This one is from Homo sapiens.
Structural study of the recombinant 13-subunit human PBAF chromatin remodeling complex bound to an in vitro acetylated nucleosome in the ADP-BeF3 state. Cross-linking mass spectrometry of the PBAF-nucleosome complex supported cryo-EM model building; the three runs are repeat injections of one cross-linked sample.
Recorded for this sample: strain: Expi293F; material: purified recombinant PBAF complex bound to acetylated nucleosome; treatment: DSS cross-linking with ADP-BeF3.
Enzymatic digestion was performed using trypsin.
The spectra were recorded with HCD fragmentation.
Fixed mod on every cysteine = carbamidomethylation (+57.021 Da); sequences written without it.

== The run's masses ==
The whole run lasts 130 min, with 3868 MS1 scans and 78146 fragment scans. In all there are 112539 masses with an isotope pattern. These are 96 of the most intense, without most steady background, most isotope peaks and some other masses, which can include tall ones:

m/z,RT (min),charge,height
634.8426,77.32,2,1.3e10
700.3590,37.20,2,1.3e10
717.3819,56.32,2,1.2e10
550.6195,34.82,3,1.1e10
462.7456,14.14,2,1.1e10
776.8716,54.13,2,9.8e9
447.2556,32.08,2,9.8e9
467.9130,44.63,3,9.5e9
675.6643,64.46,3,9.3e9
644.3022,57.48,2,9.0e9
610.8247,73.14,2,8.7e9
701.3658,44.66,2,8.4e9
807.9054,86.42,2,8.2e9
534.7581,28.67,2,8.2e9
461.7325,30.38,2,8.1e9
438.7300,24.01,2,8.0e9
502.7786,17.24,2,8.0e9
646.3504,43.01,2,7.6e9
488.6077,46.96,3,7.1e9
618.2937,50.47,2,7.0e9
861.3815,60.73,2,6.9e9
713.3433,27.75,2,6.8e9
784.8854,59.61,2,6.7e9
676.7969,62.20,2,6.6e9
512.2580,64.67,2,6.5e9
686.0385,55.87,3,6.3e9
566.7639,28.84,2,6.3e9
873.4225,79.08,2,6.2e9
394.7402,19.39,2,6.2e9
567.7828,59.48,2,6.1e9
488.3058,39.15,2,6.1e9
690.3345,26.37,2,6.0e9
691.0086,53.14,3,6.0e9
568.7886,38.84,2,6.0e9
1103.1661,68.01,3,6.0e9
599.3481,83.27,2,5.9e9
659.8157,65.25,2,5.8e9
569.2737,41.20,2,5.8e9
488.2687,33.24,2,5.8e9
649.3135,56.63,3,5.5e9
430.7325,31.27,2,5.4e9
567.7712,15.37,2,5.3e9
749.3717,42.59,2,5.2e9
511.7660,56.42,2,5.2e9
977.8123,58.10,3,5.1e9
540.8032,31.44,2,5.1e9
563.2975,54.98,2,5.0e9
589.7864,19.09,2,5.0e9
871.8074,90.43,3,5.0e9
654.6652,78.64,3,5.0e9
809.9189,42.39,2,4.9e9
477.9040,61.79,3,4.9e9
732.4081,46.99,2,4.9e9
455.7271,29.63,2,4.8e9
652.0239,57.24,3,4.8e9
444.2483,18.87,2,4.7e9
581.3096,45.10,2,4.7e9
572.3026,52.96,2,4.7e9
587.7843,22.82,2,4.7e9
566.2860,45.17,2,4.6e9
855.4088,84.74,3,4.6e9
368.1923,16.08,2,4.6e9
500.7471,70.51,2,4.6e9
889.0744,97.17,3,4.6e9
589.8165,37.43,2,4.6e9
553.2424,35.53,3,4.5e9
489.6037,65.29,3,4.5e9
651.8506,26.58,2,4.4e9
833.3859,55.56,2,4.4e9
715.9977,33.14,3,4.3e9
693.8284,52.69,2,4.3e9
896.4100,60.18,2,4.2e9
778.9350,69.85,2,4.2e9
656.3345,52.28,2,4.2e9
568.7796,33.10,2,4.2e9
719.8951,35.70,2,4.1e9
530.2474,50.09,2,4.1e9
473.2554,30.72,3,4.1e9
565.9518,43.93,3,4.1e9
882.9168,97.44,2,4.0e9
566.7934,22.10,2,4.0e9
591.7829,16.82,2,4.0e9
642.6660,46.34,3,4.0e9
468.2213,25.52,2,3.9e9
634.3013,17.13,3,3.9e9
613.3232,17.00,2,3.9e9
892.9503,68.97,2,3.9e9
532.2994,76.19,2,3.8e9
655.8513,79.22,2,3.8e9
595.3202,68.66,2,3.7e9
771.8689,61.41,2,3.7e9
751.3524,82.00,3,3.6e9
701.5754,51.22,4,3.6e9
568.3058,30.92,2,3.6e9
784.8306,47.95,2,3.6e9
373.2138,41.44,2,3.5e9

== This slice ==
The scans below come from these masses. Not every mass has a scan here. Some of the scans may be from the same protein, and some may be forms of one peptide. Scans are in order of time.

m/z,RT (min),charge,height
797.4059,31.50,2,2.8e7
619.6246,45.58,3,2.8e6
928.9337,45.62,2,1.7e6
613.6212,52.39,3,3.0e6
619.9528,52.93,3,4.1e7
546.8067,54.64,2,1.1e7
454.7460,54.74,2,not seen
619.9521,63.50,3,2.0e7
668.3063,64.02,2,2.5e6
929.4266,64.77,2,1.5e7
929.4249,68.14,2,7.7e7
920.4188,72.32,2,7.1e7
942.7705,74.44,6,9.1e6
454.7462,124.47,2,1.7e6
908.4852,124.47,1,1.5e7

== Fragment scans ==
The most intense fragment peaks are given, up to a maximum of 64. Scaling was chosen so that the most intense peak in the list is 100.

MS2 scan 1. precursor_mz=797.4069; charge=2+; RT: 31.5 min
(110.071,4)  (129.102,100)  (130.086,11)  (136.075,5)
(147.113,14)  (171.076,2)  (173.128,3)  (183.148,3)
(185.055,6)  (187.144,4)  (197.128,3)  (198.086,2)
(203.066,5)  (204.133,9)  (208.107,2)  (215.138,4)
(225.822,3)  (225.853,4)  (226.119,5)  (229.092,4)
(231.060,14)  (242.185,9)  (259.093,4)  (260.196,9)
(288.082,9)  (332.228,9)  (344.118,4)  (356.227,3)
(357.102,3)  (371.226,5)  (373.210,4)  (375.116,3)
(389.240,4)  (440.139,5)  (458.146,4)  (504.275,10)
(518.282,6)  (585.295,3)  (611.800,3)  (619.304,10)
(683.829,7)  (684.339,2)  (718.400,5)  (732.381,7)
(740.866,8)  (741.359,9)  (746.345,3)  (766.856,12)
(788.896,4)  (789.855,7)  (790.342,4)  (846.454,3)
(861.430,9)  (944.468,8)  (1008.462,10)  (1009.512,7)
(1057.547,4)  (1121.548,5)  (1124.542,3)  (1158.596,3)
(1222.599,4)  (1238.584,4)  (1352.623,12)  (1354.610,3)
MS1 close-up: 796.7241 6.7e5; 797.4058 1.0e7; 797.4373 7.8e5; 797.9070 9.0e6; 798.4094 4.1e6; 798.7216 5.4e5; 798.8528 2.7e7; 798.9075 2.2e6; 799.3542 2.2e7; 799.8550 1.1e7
Peak annotations: y1 (147.11); y2 (260.20); y3 (389.24); y4 (518.28); y6 (718.40); y7 (846.45); y8 (1009.51); y9 (1124.54); y10 (1238.58); y11 (1352.62); y12 2+ (740.87); b2 (242.19); b3 (356.23); b5 (585.30); y1-H2O (129.10); y1-NH3 (130.09); y3-H2O (371.23); precursor-NH3 2+ (788.90); internal-NND (344.12); immonium Y (136.08)
Proposed sequence: IKNNDYQSIEELK, 99%
Protein: Bromodomain-containing protein 7 (BRD7, Q9NPI1)

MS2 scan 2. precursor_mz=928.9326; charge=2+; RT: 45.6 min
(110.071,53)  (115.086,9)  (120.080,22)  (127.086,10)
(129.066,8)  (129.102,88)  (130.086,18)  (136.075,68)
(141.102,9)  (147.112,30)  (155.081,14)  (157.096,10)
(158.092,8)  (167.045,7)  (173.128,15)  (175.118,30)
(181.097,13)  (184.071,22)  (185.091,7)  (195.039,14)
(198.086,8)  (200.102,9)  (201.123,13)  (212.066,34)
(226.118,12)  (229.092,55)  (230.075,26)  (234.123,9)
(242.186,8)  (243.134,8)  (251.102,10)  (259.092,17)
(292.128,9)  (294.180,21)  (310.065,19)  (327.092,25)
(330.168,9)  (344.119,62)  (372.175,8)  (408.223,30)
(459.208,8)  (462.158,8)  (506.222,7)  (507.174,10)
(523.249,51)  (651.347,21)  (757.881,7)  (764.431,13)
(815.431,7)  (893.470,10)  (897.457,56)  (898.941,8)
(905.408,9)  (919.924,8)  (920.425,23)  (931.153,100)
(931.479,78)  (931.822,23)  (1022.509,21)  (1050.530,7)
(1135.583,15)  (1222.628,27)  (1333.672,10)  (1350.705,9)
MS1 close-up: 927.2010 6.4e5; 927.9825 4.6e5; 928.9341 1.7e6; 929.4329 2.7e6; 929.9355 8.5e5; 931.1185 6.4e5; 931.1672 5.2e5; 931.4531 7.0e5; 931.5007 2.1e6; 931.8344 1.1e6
Peak annotations: y1 (147.11); y2 (294.18); y3 (408.22); y4 (523.25); y5 (651.35); y6 (764.43); y7 (893.47); y8 (1022.51); y10 (1222.63); b2 (229.09); b3 (344.12); y1-H2O (129.10); y1-NH3 (130.09); y4-NH3 (506.22); b2-NH3 (212.07); b3-NH3 (327.09); precursor-H2O 2+ (919.92); precursor-NH3 2+ (920.43); internal-SI-CO (173.13); internal-SI (201.12); internal-ND (230.08); internal-LK (242.19); internal-IE (243.13); internal-EE (259.09); internal-YQ (292.13); internal-SIE (330.17); internal-IEE (372.18); internal-SIEE (459.21); immonium F (120.08); immonium Y (136.08)
Proposed sequence: NNDYQSIEELKDNFK, 99%
Protein: Bromodomain-containing protein 7 (BRD7, Q9NPI1)

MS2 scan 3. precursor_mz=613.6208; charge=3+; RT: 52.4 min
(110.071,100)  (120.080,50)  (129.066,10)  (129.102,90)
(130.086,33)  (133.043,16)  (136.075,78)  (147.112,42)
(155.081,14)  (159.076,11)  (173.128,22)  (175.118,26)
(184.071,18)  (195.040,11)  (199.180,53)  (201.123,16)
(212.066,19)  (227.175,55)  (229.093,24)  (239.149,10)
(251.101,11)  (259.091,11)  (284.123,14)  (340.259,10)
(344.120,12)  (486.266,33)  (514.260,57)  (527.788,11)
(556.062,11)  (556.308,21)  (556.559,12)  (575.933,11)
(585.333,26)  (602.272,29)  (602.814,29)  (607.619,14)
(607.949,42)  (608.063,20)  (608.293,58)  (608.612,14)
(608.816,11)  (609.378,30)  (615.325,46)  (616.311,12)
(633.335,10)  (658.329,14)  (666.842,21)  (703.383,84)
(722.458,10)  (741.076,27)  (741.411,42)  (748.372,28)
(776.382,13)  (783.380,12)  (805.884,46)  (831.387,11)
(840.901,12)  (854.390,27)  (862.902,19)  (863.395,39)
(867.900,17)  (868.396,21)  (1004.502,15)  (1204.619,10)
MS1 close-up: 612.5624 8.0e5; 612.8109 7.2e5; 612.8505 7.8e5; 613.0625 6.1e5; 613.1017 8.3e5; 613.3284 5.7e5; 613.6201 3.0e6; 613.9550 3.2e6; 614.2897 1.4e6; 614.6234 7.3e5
Against scan 2, the neutral mass is about 18.01 Da lighter. The peaks in common include that scan's b2, b3 and y1. Moved by the same mass: scan 2's y5 to 633.34, y8 to 1004.50, y10 to 1204.62.
Peak annotations: y1 (147.11); y5 (633.34); y8 (1004.50); y10 (1204.62); y10 2+ (602.81); y11 2+ (666.84); y12 2+ (748.37); y13 2+ (805.88); y14 2+ (862.90); b2 (229.09); b3 (344.12); y1-H2O (129.10); y1-NH3 (130.09); y5-H2O (615.33); y5-NH3 (616.31); y11-NH3 2+ (658.33); y14-NH3 2+ (854.39); b2-NH3 (212.07); precursor-H2O 3+ (607.62); precursor-NH3 3+ (607.95); immonium F (120.08); immonium Y (136.08)
Proposed sequence: NNDYQSIEELKD[-18.0106]NFK, 75%
Protein: Bromodomain-containing protein 7 (BRD7, Q9NPI1), if the peptide is right

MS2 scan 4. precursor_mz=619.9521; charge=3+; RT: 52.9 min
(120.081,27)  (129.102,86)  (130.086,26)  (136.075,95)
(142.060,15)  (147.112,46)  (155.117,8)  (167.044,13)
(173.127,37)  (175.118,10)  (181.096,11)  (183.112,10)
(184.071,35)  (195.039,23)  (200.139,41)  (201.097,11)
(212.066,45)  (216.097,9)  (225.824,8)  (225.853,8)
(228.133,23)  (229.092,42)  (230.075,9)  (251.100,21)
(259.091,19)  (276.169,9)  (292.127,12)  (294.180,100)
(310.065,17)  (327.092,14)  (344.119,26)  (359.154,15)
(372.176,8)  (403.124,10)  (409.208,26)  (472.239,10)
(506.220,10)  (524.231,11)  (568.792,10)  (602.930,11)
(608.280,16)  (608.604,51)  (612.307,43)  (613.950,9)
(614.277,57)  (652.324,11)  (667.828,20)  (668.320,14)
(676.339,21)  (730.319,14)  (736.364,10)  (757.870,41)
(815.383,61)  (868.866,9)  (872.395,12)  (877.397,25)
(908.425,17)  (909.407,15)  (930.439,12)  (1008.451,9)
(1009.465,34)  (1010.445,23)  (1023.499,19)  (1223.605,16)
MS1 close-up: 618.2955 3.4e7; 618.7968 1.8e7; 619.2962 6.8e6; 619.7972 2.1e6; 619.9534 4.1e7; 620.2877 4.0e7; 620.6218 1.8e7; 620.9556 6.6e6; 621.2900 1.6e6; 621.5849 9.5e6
Against scan 2, the neutral mass is about 0.98 Da heavier. The peaks in common include scan 2's b2, b3, y1 and y2. Shifted by that mass: scan 2's y3 to 409.21, y4 to 524.23, y5 to 652.32, y8 to 1023.50, y10 to 1223.61.
Peak annotations: y1 (147.11); y2 (294.18); y3 (409.21); y4 (524.23); y5 (652.32); y8 (1023.50); y9 2+ (568.79); y10 (1223.61); y10 2+ (612.31); y11 2+ (676.34); y12 2+ (757.87); y13 2+ (815.38); y14 2+ (872.40); b2 (229.09); b3 (344.12); y1-H2O (129.10); y1-NH3 (130.09); y2-H2O (276.17); y4-H2O (506.22); b2-NH3 (212.07); b3-NH3 (327.09); a2 (201.10); precursor-H2O 3+ (613.95); precursor-NH3 3+ (614.28); internal-QS (216.10); internal-ND (230.08); internal-EE (259.09); internal-YQ (292.13); internal-KDN[+0.9840] (359.15); internal-IEE (372.18); internal-LKDN[+0.9840] (472.24); immonium F (120.08); immonium Y (136.08)
Proposed sequence: NNDYQSIEELKDN[+0.9840]FK, 99%
Protein: Bromodomain-containing protein 7 (BRD7, Q9NPI1)

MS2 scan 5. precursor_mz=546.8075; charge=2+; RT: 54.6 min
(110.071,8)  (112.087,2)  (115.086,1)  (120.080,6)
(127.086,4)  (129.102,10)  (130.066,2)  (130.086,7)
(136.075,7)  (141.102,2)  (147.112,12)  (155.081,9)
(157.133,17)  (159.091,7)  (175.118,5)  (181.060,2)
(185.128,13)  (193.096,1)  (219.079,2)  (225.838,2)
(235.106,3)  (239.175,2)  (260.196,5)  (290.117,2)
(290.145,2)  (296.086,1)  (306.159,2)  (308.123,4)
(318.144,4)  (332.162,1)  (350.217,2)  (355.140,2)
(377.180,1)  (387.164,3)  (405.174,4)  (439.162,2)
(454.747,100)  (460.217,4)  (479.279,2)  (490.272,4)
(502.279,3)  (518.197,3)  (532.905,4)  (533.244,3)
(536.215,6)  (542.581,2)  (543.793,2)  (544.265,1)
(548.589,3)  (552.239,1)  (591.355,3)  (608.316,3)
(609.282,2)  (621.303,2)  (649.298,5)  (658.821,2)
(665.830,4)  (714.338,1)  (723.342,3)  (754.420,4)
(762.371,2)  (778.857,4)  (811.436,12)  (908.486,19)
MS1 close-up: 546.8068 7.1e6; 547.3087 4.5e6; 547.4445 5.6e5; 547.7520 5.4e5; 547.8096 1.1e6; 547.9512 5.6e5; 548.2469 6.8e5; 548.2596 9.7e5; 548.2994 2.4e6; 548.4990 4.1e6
Peak annotations: y1 (147.11); y2 (260.20); y5 (591.36); y6 (754.42); y7 (811.44); y8 (908.49); y8 2+ (454.75); b2 (185.13); y1-H2O (129.10); y1-NH3 (130.09); a2 (157.13); internal-PG-CO (127.09); internal-PG (155.08); internal-SM (219.08); internal-GYS (308.12); internal-PGY (318.14); internal-SMI (332.16); internal-PGYS (405.17); internal-GYSM (439.16); internal-PGYSM (536.22); internal-PGYSMI (649.30); immonium Y (136.08)
Proposed sequence: IAPGYSMIIK, 99%
Protein: Bromodomain-containing protein 7 (BRD7, Q9NPI1) (or a close relative)

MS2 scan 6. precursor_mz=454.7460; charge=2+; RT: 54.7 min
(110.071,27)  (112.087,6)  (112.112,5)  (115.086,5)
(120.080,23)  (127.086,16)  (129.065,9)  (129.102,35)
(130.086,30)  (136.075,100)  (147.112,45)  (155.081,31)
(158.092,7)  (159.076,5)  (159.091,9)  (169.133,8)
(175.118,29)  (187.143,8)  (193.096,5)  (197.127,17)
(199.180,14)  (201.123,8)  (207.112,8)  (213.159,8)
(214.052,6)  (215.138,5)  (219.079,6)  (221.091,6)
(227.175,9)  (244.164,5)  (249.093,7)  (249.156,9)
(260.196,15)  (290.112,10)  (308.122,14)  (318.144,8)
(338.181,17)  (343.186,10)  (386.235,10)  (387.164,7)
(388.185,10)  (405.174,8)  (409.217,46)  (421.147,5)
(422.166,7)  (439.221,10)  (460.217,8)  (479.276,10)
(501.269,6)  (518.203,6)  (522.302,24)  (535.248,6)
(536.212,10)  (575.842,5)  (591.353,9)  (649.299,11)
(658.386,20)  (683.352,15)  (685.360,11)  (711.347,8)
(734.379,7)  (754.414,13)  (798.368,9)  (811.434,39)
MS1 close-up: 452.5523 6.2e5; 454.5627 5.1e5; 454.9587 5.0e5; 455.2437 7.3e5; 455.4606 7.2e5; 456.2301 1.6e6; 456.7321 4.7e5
Relative to scan 5, the neutral mass is about 184.12 Da lighter. Shared peaks include scan 5's y1, y2, y5, y6 and y7.
Peak annotations: y1 (147.11); y2 (260.20); y5 (591.35); y6 (754.41); y7 (811.43); b2 (155.08); b3 (318.14); b4 (405.17); b5 (536.21); b6 (649.30); y1-H2O (129.10); y1-NH3 (130.09); b4-H2O (387.16); b5-H2O (518.20); a2 (127.09); internal-GYS-H2O (290.11); internal-GYS (308.12); immonium Y (136.08)
Proposed sequence: PGYSMIIK, 99%
Protein: Bromodomain-containing protein 7 (BRD7, Q9NPI1) (or a close relative)

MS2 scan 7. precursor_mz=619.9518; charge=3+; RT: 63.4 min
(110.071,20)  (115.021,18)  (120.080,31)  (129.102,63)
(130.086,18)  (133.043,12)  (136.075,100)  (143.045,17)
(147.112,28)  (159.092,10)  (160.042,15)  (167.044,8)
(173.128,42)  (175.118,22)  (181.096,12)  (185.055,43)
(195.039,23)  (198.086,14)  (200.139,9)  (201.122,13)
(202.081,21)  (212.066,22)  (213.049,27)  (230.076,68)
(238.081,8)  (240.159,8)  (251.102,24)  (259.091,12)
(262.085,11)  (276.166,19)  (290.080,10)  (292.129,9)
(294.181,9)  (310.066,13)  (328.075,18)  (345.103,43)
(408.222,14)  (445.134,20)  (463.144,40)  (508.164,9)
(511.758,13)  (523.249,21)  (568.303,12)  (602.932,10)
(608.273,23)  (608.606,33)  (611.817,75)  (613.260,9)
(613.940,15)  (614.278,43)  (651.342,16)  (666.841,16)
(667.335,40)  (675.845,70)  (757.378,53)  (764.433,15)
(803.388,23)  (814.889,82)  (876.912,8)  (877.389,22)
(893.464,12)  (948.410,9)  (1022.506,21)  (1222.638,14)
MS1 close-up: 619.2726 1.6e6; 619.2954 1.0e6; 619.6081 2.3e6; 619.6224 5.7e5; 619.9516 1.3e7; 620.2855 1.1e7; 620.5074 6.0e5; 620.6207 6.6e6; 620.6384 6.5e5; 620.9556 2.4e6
Against scan 2, the neutral mass is about 0.98 Da heavier. Recurring here: scan 2's y1, y2, y3, y4, y5, y6, y7 and y8. Moved by the same mass: scan 2's b2 to 230.08, b3 to 345.10.
Peak annotations: y1 (147.11); y2 (294.18); y3 (408.22); y4 (523.25); y5 (651.34); y6 (764.43); y7 (893.46); y8 (1022.51); y8 2+ (511.76); y9 2+ (568.30); y10 2+ (611.82); y11 2+ (675.85); y12 2+ (757.38); y13 2+ (814.89); b2 (230.08); b3 (345.10); b4 (508.16); y1-H2O (129.10); y1-NH3 (130.09); y11-H2O 2+ (666.84); y11-NH3 2+ (667.34); b2-H2O (212.07); b2-NH3 (213.05); b3-NH3 (328.08); a2 (202.08); precursor-NH3 3+ (614.28); internal-SI-CO (173.13); internal-SI (201.12); internal-EE (259.09); internal-YQ (292.13); immonium F (120.08); immonium Y (136.08)
Proposed sequence: N[+0.9840]NDYQSIEELKDNFK, 75% or NN[+0.9840]DYQSIEELKDNFK, 25%
Same sequence; the site is what is uncertain.
Protein: Bromodomain-containing protein 7 (BRD7, Q9NPI1)

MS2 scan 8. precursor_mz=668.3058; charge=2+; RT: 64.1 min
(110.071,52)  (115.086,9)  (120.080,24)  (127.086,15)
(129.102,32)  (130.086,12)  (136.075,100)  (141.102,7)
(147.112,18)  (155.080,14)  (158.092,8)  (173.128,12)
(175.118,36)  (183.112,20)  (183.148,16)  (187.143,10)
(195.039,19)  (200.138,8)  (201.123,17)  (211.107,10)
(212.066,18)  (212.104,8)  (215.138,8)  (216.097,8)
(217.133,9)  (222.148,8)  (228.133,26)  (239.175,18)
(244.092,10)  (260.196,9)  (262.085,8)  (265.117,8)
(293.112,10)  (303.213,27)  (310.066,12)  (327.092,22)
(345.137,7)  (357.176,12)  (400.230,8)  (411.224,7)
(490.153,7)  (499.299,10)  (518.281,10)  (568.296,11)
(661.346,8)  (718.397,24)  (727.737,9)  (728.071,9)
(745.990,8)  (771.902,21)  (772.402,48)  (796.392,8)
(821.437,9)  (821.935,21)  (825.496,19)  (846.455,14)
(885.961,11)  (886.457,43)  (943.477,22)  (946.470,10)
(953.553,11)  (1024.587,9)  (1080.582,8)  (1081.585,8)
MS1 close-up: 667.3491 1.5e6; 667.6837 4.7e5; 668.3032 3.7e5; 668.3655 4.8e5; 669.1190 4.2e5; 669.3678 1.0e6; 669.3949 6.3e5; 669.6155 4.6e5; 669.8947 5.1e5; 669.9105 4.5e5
Peak annotations: y1 (147.11); y2 (260.20); y4 (518.28); y6 (718.40); y7 (846.46); b2 (212.07); b3 (327.09); b4 (490.15); y1-H2O (129.10); y1-NH3 (130.09); b2-NH3 (195.04); b3-NH3 (310.07); immonium Y (136.08)
Proposed sequence: N[-17.0265]NDYQSIEELK, 35% or NN[-17.0265]DYQSIEELK, 35%
Same sequence; the site is what is uncertain.
Protein: Bromodomain-containing protein 7 (BRD7, Q9NPI1), if the peptide is right

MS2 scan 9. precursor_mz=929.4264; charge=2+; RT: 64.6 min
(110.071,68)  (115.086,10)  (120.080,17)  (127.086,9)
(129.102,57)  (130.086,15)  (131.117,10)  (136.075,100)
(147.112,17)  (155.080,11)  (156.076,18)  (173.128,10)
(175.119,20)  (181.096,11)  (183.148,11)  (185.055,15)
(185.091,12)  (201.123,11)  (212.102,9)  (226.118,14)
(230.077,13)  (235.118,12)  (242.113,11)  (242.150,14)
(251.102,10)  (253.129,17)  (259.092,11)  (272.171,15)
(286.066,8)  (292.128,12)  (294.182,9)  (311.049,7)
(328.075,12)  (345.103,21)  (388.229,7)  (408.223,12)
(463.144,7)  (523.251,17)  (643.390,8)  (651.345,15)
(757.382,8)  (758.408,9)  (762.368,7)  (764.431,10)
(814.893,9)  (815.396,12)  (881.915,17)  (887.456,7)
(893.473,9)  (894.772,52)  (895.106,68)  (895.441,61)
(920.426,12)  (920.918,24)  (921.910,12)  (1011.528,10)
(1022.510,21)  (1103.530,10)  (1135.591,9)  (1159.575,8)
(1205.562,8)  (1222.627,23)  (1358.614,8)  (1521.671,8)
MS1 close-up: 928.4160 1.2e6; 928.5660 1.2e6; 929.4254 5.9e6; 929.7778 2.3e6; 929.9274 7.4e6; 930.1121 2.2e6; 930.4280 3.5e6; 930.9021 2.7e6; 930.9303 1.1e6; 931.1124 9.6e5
Relative to scan 2, this peptide measures about 0.99 Da heavier. The peaks in common include scan 2's y2, y3, y4, y5, y6, y7, y8 and y10. Shifted by that mass: that scan's b2 to 230.08, b3 to 345.10.
Peak annotations: y1 (147.11); y2 (294.18); y3 (408.22); y4 (523.25); y5 (651.35); y6 (764.43); y7 (893.47); y8 (1022.51); y9 (1135.59); y10 (1222.63); y12 2+ (757.38); y13 2+ (814.89); b2 (230.08); b3 (345.10); y1-H2O (129.10); y1-NH3 (130.09); b3-NH3 (328.08); precursor-H2O 2+ (920.43); precursor-NH3 2+ (920.92); immonium F (120.08); immonium Y (136.08); y13 2+ isotope (815.40)
Proposed sequence: NN[+0.9840]DYQSIEELKDNFK, 50% or N[+0.9840]NDYQSIEELKDNFK, 45%
Same sequence; the site is what is uncertain.
Protein: Bromodomain-containing protein 7 (BRD7, Q9NPI1)

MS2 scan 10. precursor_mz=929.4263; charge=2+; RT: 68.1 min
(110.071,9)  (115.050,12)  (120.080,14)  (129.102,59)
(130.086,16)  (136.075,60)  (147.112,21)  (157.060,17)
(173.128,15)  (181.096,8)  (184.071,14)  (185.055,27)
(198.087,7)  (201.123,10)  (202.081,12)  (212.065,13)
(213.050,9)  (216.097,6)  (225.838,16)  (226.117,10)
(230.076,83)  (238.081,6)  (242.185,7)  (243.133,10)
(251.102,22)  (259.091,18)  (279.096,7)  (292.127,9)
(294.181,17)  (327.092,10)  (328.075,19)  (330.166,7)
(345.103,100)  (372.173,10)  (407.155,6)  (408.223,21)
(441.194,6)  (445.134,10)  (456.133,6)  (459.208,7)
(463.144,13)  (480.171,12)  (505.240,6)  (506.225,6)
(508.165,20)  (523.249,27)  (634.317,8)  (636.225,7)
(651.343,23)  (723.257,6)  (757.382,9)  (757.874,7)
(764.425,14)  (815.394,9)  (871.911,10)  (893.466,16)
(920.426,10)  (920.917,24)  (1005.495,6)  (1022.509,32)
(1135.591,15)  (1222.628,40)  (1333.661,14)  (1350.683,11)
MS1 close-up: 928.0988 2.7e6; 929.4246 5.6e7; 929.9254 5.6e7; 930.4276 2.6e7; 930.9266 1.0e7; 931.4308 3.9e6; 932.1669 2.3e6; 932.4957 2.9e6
Relative to scan 2, the neutral mass is about 0.99 Da heavier. Shared peaks include scan 2's y2, y3, y4, y5, y6, y7, y8 and y10. Shifted by that mass: that scan's b2 to 230.08, b3 to 345.10.
Peak annotations: y1 (147.11); y2 (294.18); y3 (408.22); y4 (523.25); y5 (651.34); y6 (764.43); y7 (893.47); y8 (1022.51); y9 (1135.59); y10 (1222.63); y11 (1350.68); y12 2+ (757.38); y14 2+ (871.91); b2 (230.08); b3 (345.10); b4 (508.17); b5 (636.23); b6 (723.26); y1-H2O (129.10); y1-NH3 (130.09); y4-H2O (505.24); y4-NH3 (506.23); y5-NH3 (634.32); y11-NH3 (1333.66); b2-H2O (212.07); b2-NH3 (213.05); b3-H2O (327.09); b3-NH3 (328.08); a2 (202.08); a4 (480.17); precursor-H2O 2+ (920.43); precursor-NH3 2+ (920.92); internal-SI-CO (173.13); internal-QS-H2O (198.09); internal-SI (201.12); internal-QS (216.10); internal-LK (242.19); internal-IE (243.13); internal-DY-CO (251.10); internal-EE (259.09); internal-DY (279.10); internal-YQ (292.13); internal-SIE (330.17); internal-IEE (372.17); internal-DYQ (407.16); internal-SIEE (459.21); immonium F (120.08); immonium Y (136.08)
Proposed sequence: N[+0.9840]NDYQSIEELKDNFK, 80% or NN[+0.9840]DYQSIEELKDNFK, 15%
Same sequence; the site is what is uncertain.
Protein: Bromodomain-containing protein 7 (BRD7, Q9NPI1)

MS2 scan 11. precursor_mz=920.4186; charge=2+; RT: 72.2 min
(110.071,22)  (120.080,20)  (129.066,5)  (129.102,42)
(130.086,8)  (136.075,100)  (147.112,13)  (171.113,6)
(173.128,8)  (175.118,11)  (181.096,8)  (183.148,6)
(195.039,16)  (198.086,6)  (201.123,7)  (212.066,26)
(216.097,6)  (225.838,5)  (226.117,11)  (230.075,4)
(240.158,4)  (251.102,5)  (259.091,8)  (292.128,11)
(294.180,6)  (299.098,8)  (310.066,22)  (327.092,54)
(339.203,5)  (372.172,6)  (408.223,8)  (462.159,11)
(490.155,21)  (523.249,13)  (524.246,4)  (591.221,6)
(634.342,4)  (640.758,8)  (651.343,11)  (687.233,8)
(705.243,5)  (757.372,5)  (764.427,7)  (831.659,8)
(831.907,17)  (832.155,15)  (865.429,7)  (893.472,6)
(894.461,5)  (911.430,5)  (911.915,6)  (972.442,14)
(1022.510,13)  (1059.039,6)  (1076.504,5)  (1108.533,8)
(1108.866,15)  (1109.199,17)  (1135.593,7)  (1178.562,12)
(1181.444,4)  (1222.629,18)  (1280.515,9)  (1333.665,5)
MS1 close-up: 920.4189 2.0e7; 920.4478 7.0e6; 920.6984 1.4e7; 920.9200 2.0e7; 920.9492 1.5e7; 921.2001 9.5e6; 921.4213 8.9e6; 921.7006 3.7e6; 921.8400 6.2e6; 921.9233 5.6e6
Peak annotations: y1 (147.11); y2 (294.18); y3 (408.22); y4 (523.25); y5 (651.34); y6 (764.43); y7 (893.47); y8 (1022.51); y9 (1135.59); y10 (1222.63); y12 2+ (757.37); b2 (212.07); b3 (327.09); b4 (490.16); b6 (705.24); y1-H2O (129.10); y1-NH3 (130.09); y11-NH3 (1333.67); b2-NH3 (195.04); b3-NH3 (310.07); b6-H2O (687.23); a3 (299.10); a4 (462.16); precursor-NH3 2+ (911.92); internal-SI-CO (173.13); internal-QS-H2O (198.09); internal-SI (201.12); internal-QS (216.10); internal-ND (230.08); internal-EE (259.09); internal-YQ (292.13); internal-IEE (372.17); immonium F (120.08); immonium Y (136.08)
Proposed sequence: N[-17.0265]NDYQSIEELKDNFK, 35% or NN[-17.0265]DYQSIEELKDNFK, 35%
Same sequence; the site is what is uncertain.
Protein: Bromodomain-containing protein 7 (BRD7, Q9NPI1), if the peptide is right

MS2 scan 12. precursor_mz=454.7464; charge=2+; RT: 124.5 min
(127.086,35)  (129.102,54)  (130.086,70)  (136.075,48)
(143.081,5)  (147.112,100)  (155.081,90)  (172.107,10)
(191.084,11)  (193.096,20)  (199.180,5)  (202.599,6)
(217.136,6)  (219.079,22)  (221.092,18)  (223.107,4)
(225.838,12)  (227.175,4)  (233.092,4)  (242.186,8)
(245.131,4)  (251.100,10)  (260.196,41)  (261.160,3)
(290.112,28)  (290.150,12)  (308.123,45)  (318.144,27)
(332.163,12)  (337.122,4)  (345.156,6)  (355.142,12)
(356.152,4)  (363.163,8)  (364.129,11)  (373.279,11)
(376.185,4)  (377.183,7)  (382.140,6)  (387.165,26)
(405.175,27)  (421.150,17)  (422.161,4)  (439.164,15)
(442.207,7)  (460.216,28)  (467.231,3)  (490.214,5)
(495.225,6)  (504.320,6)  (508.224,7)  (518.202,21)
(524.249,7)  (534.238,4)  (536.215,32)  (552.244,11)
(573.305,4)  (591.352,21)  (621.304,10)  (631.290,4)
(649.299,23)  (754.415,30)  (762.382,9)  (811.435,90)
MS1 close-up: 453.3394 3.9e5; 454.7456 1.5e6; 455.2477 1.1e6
The same precursor as scan 6, but 70 min later. The peaks in common include that scan's b4, b5, b6, y1, y2, y5, y6 and y7.
Peak annotations: y1 (147.11); y2 (260.20); y3 (373.28); y4 (504.32); y5 (591.35); y6 (754.42); y7 (811.44); b2 (155.08); b3 (318.14); b4 (405.18); b5 (536.22); b6 (649.30); b7 (762.38); y1-H2O (129.10); y1-NH3 (130.09); y2-H2O (242.19); b4-H2O (387.17); b5-H2O (518.20); b6-H2O (631.29); a2 (127.09); a3 (290.15); a4 (377.18); a5 (508.22); a6 (621.30); internal-SM-CO (191.08); internal-GY-CO (193.10); internal-II-CO (199.18); internal-MI-CO (217.14); internal-SM (219.08); internal-GY (221.09); internal-YS-CO (223.11); internal-II (227.18); internal-YS-H2O (233.09); internal-MI (245.13); internal-YS (251.10); internal-GYS-H2O (290.11); internal-GYS (308.12); internal-SMI (332.16); internal-YSM-H2O (364.13); internal-YSM (382.14); internal-GYSM (439.16); internal-YSMI (495.23); immonium Y (136.08)
Proposed sequence: PGYSMIIK, 99%
Protein: Bromodomain-containing protein 7 (BRD7, Q9NPI1) (or a close relative)

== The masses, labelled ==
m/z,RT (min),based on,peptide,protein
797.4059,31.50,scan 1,IKNNDYQSIEELK,BRD7
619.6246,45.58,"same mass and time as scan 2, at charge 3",NNDYQSIEELKDNFK,BRD7
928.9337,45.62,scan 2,NNDYQSIEELKDNFK,BRD7
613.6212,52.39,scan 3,NNDYQSIEELKD[-18.0106]NFK (uncertain),"BRD7, if the peptide is right"
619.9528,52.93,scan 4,NNDYQSIEELKDN[+0.9840]FK,BRD7
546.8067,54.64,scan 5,IAPGYSMIIK,BRD7 (or a close relative)
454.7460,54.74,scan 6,PGYSMIIK,BRD7 (or a close relative)
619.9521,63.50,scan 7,N[+0.9840]NDYQSIEELKDNFK (site uncertain),BRD7
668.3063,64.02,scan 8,N[-17.0265]NDYQSIEELK (only a guess),"BRD7, if the peptide is right"
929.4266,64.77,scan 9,NN[+0.9840]DYQSIEELKDNFK (site uncertain),BRD7
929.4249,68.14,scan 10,N[+0.9840]NDYQSIEELKDNFK (site uncertain),BRD7
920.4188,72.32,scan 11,N[-17.0265]NDYQSIEELKDNFK (only a guess),"BRD7, if the peptide is right"
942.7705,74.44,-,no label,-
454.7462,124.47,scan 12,PGYSMIIK,BRD7 (or a close relative)
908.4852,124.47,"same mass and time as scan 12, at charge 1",PGYSMIIK,BRD7 (or a close relative)

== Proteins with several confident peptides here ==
- Scans 1, 2, 4, 5, 6, 7, 9, 10 and 12: 4 peptides of Bromodomain-containing protein 7 (BRD7, Q9NPI1). These scans cover residues 164-173 and 185-201 of its 651 residues. 2 of the peptides could also come from a close relative. Scans 3, 8 and 11 may belong here too.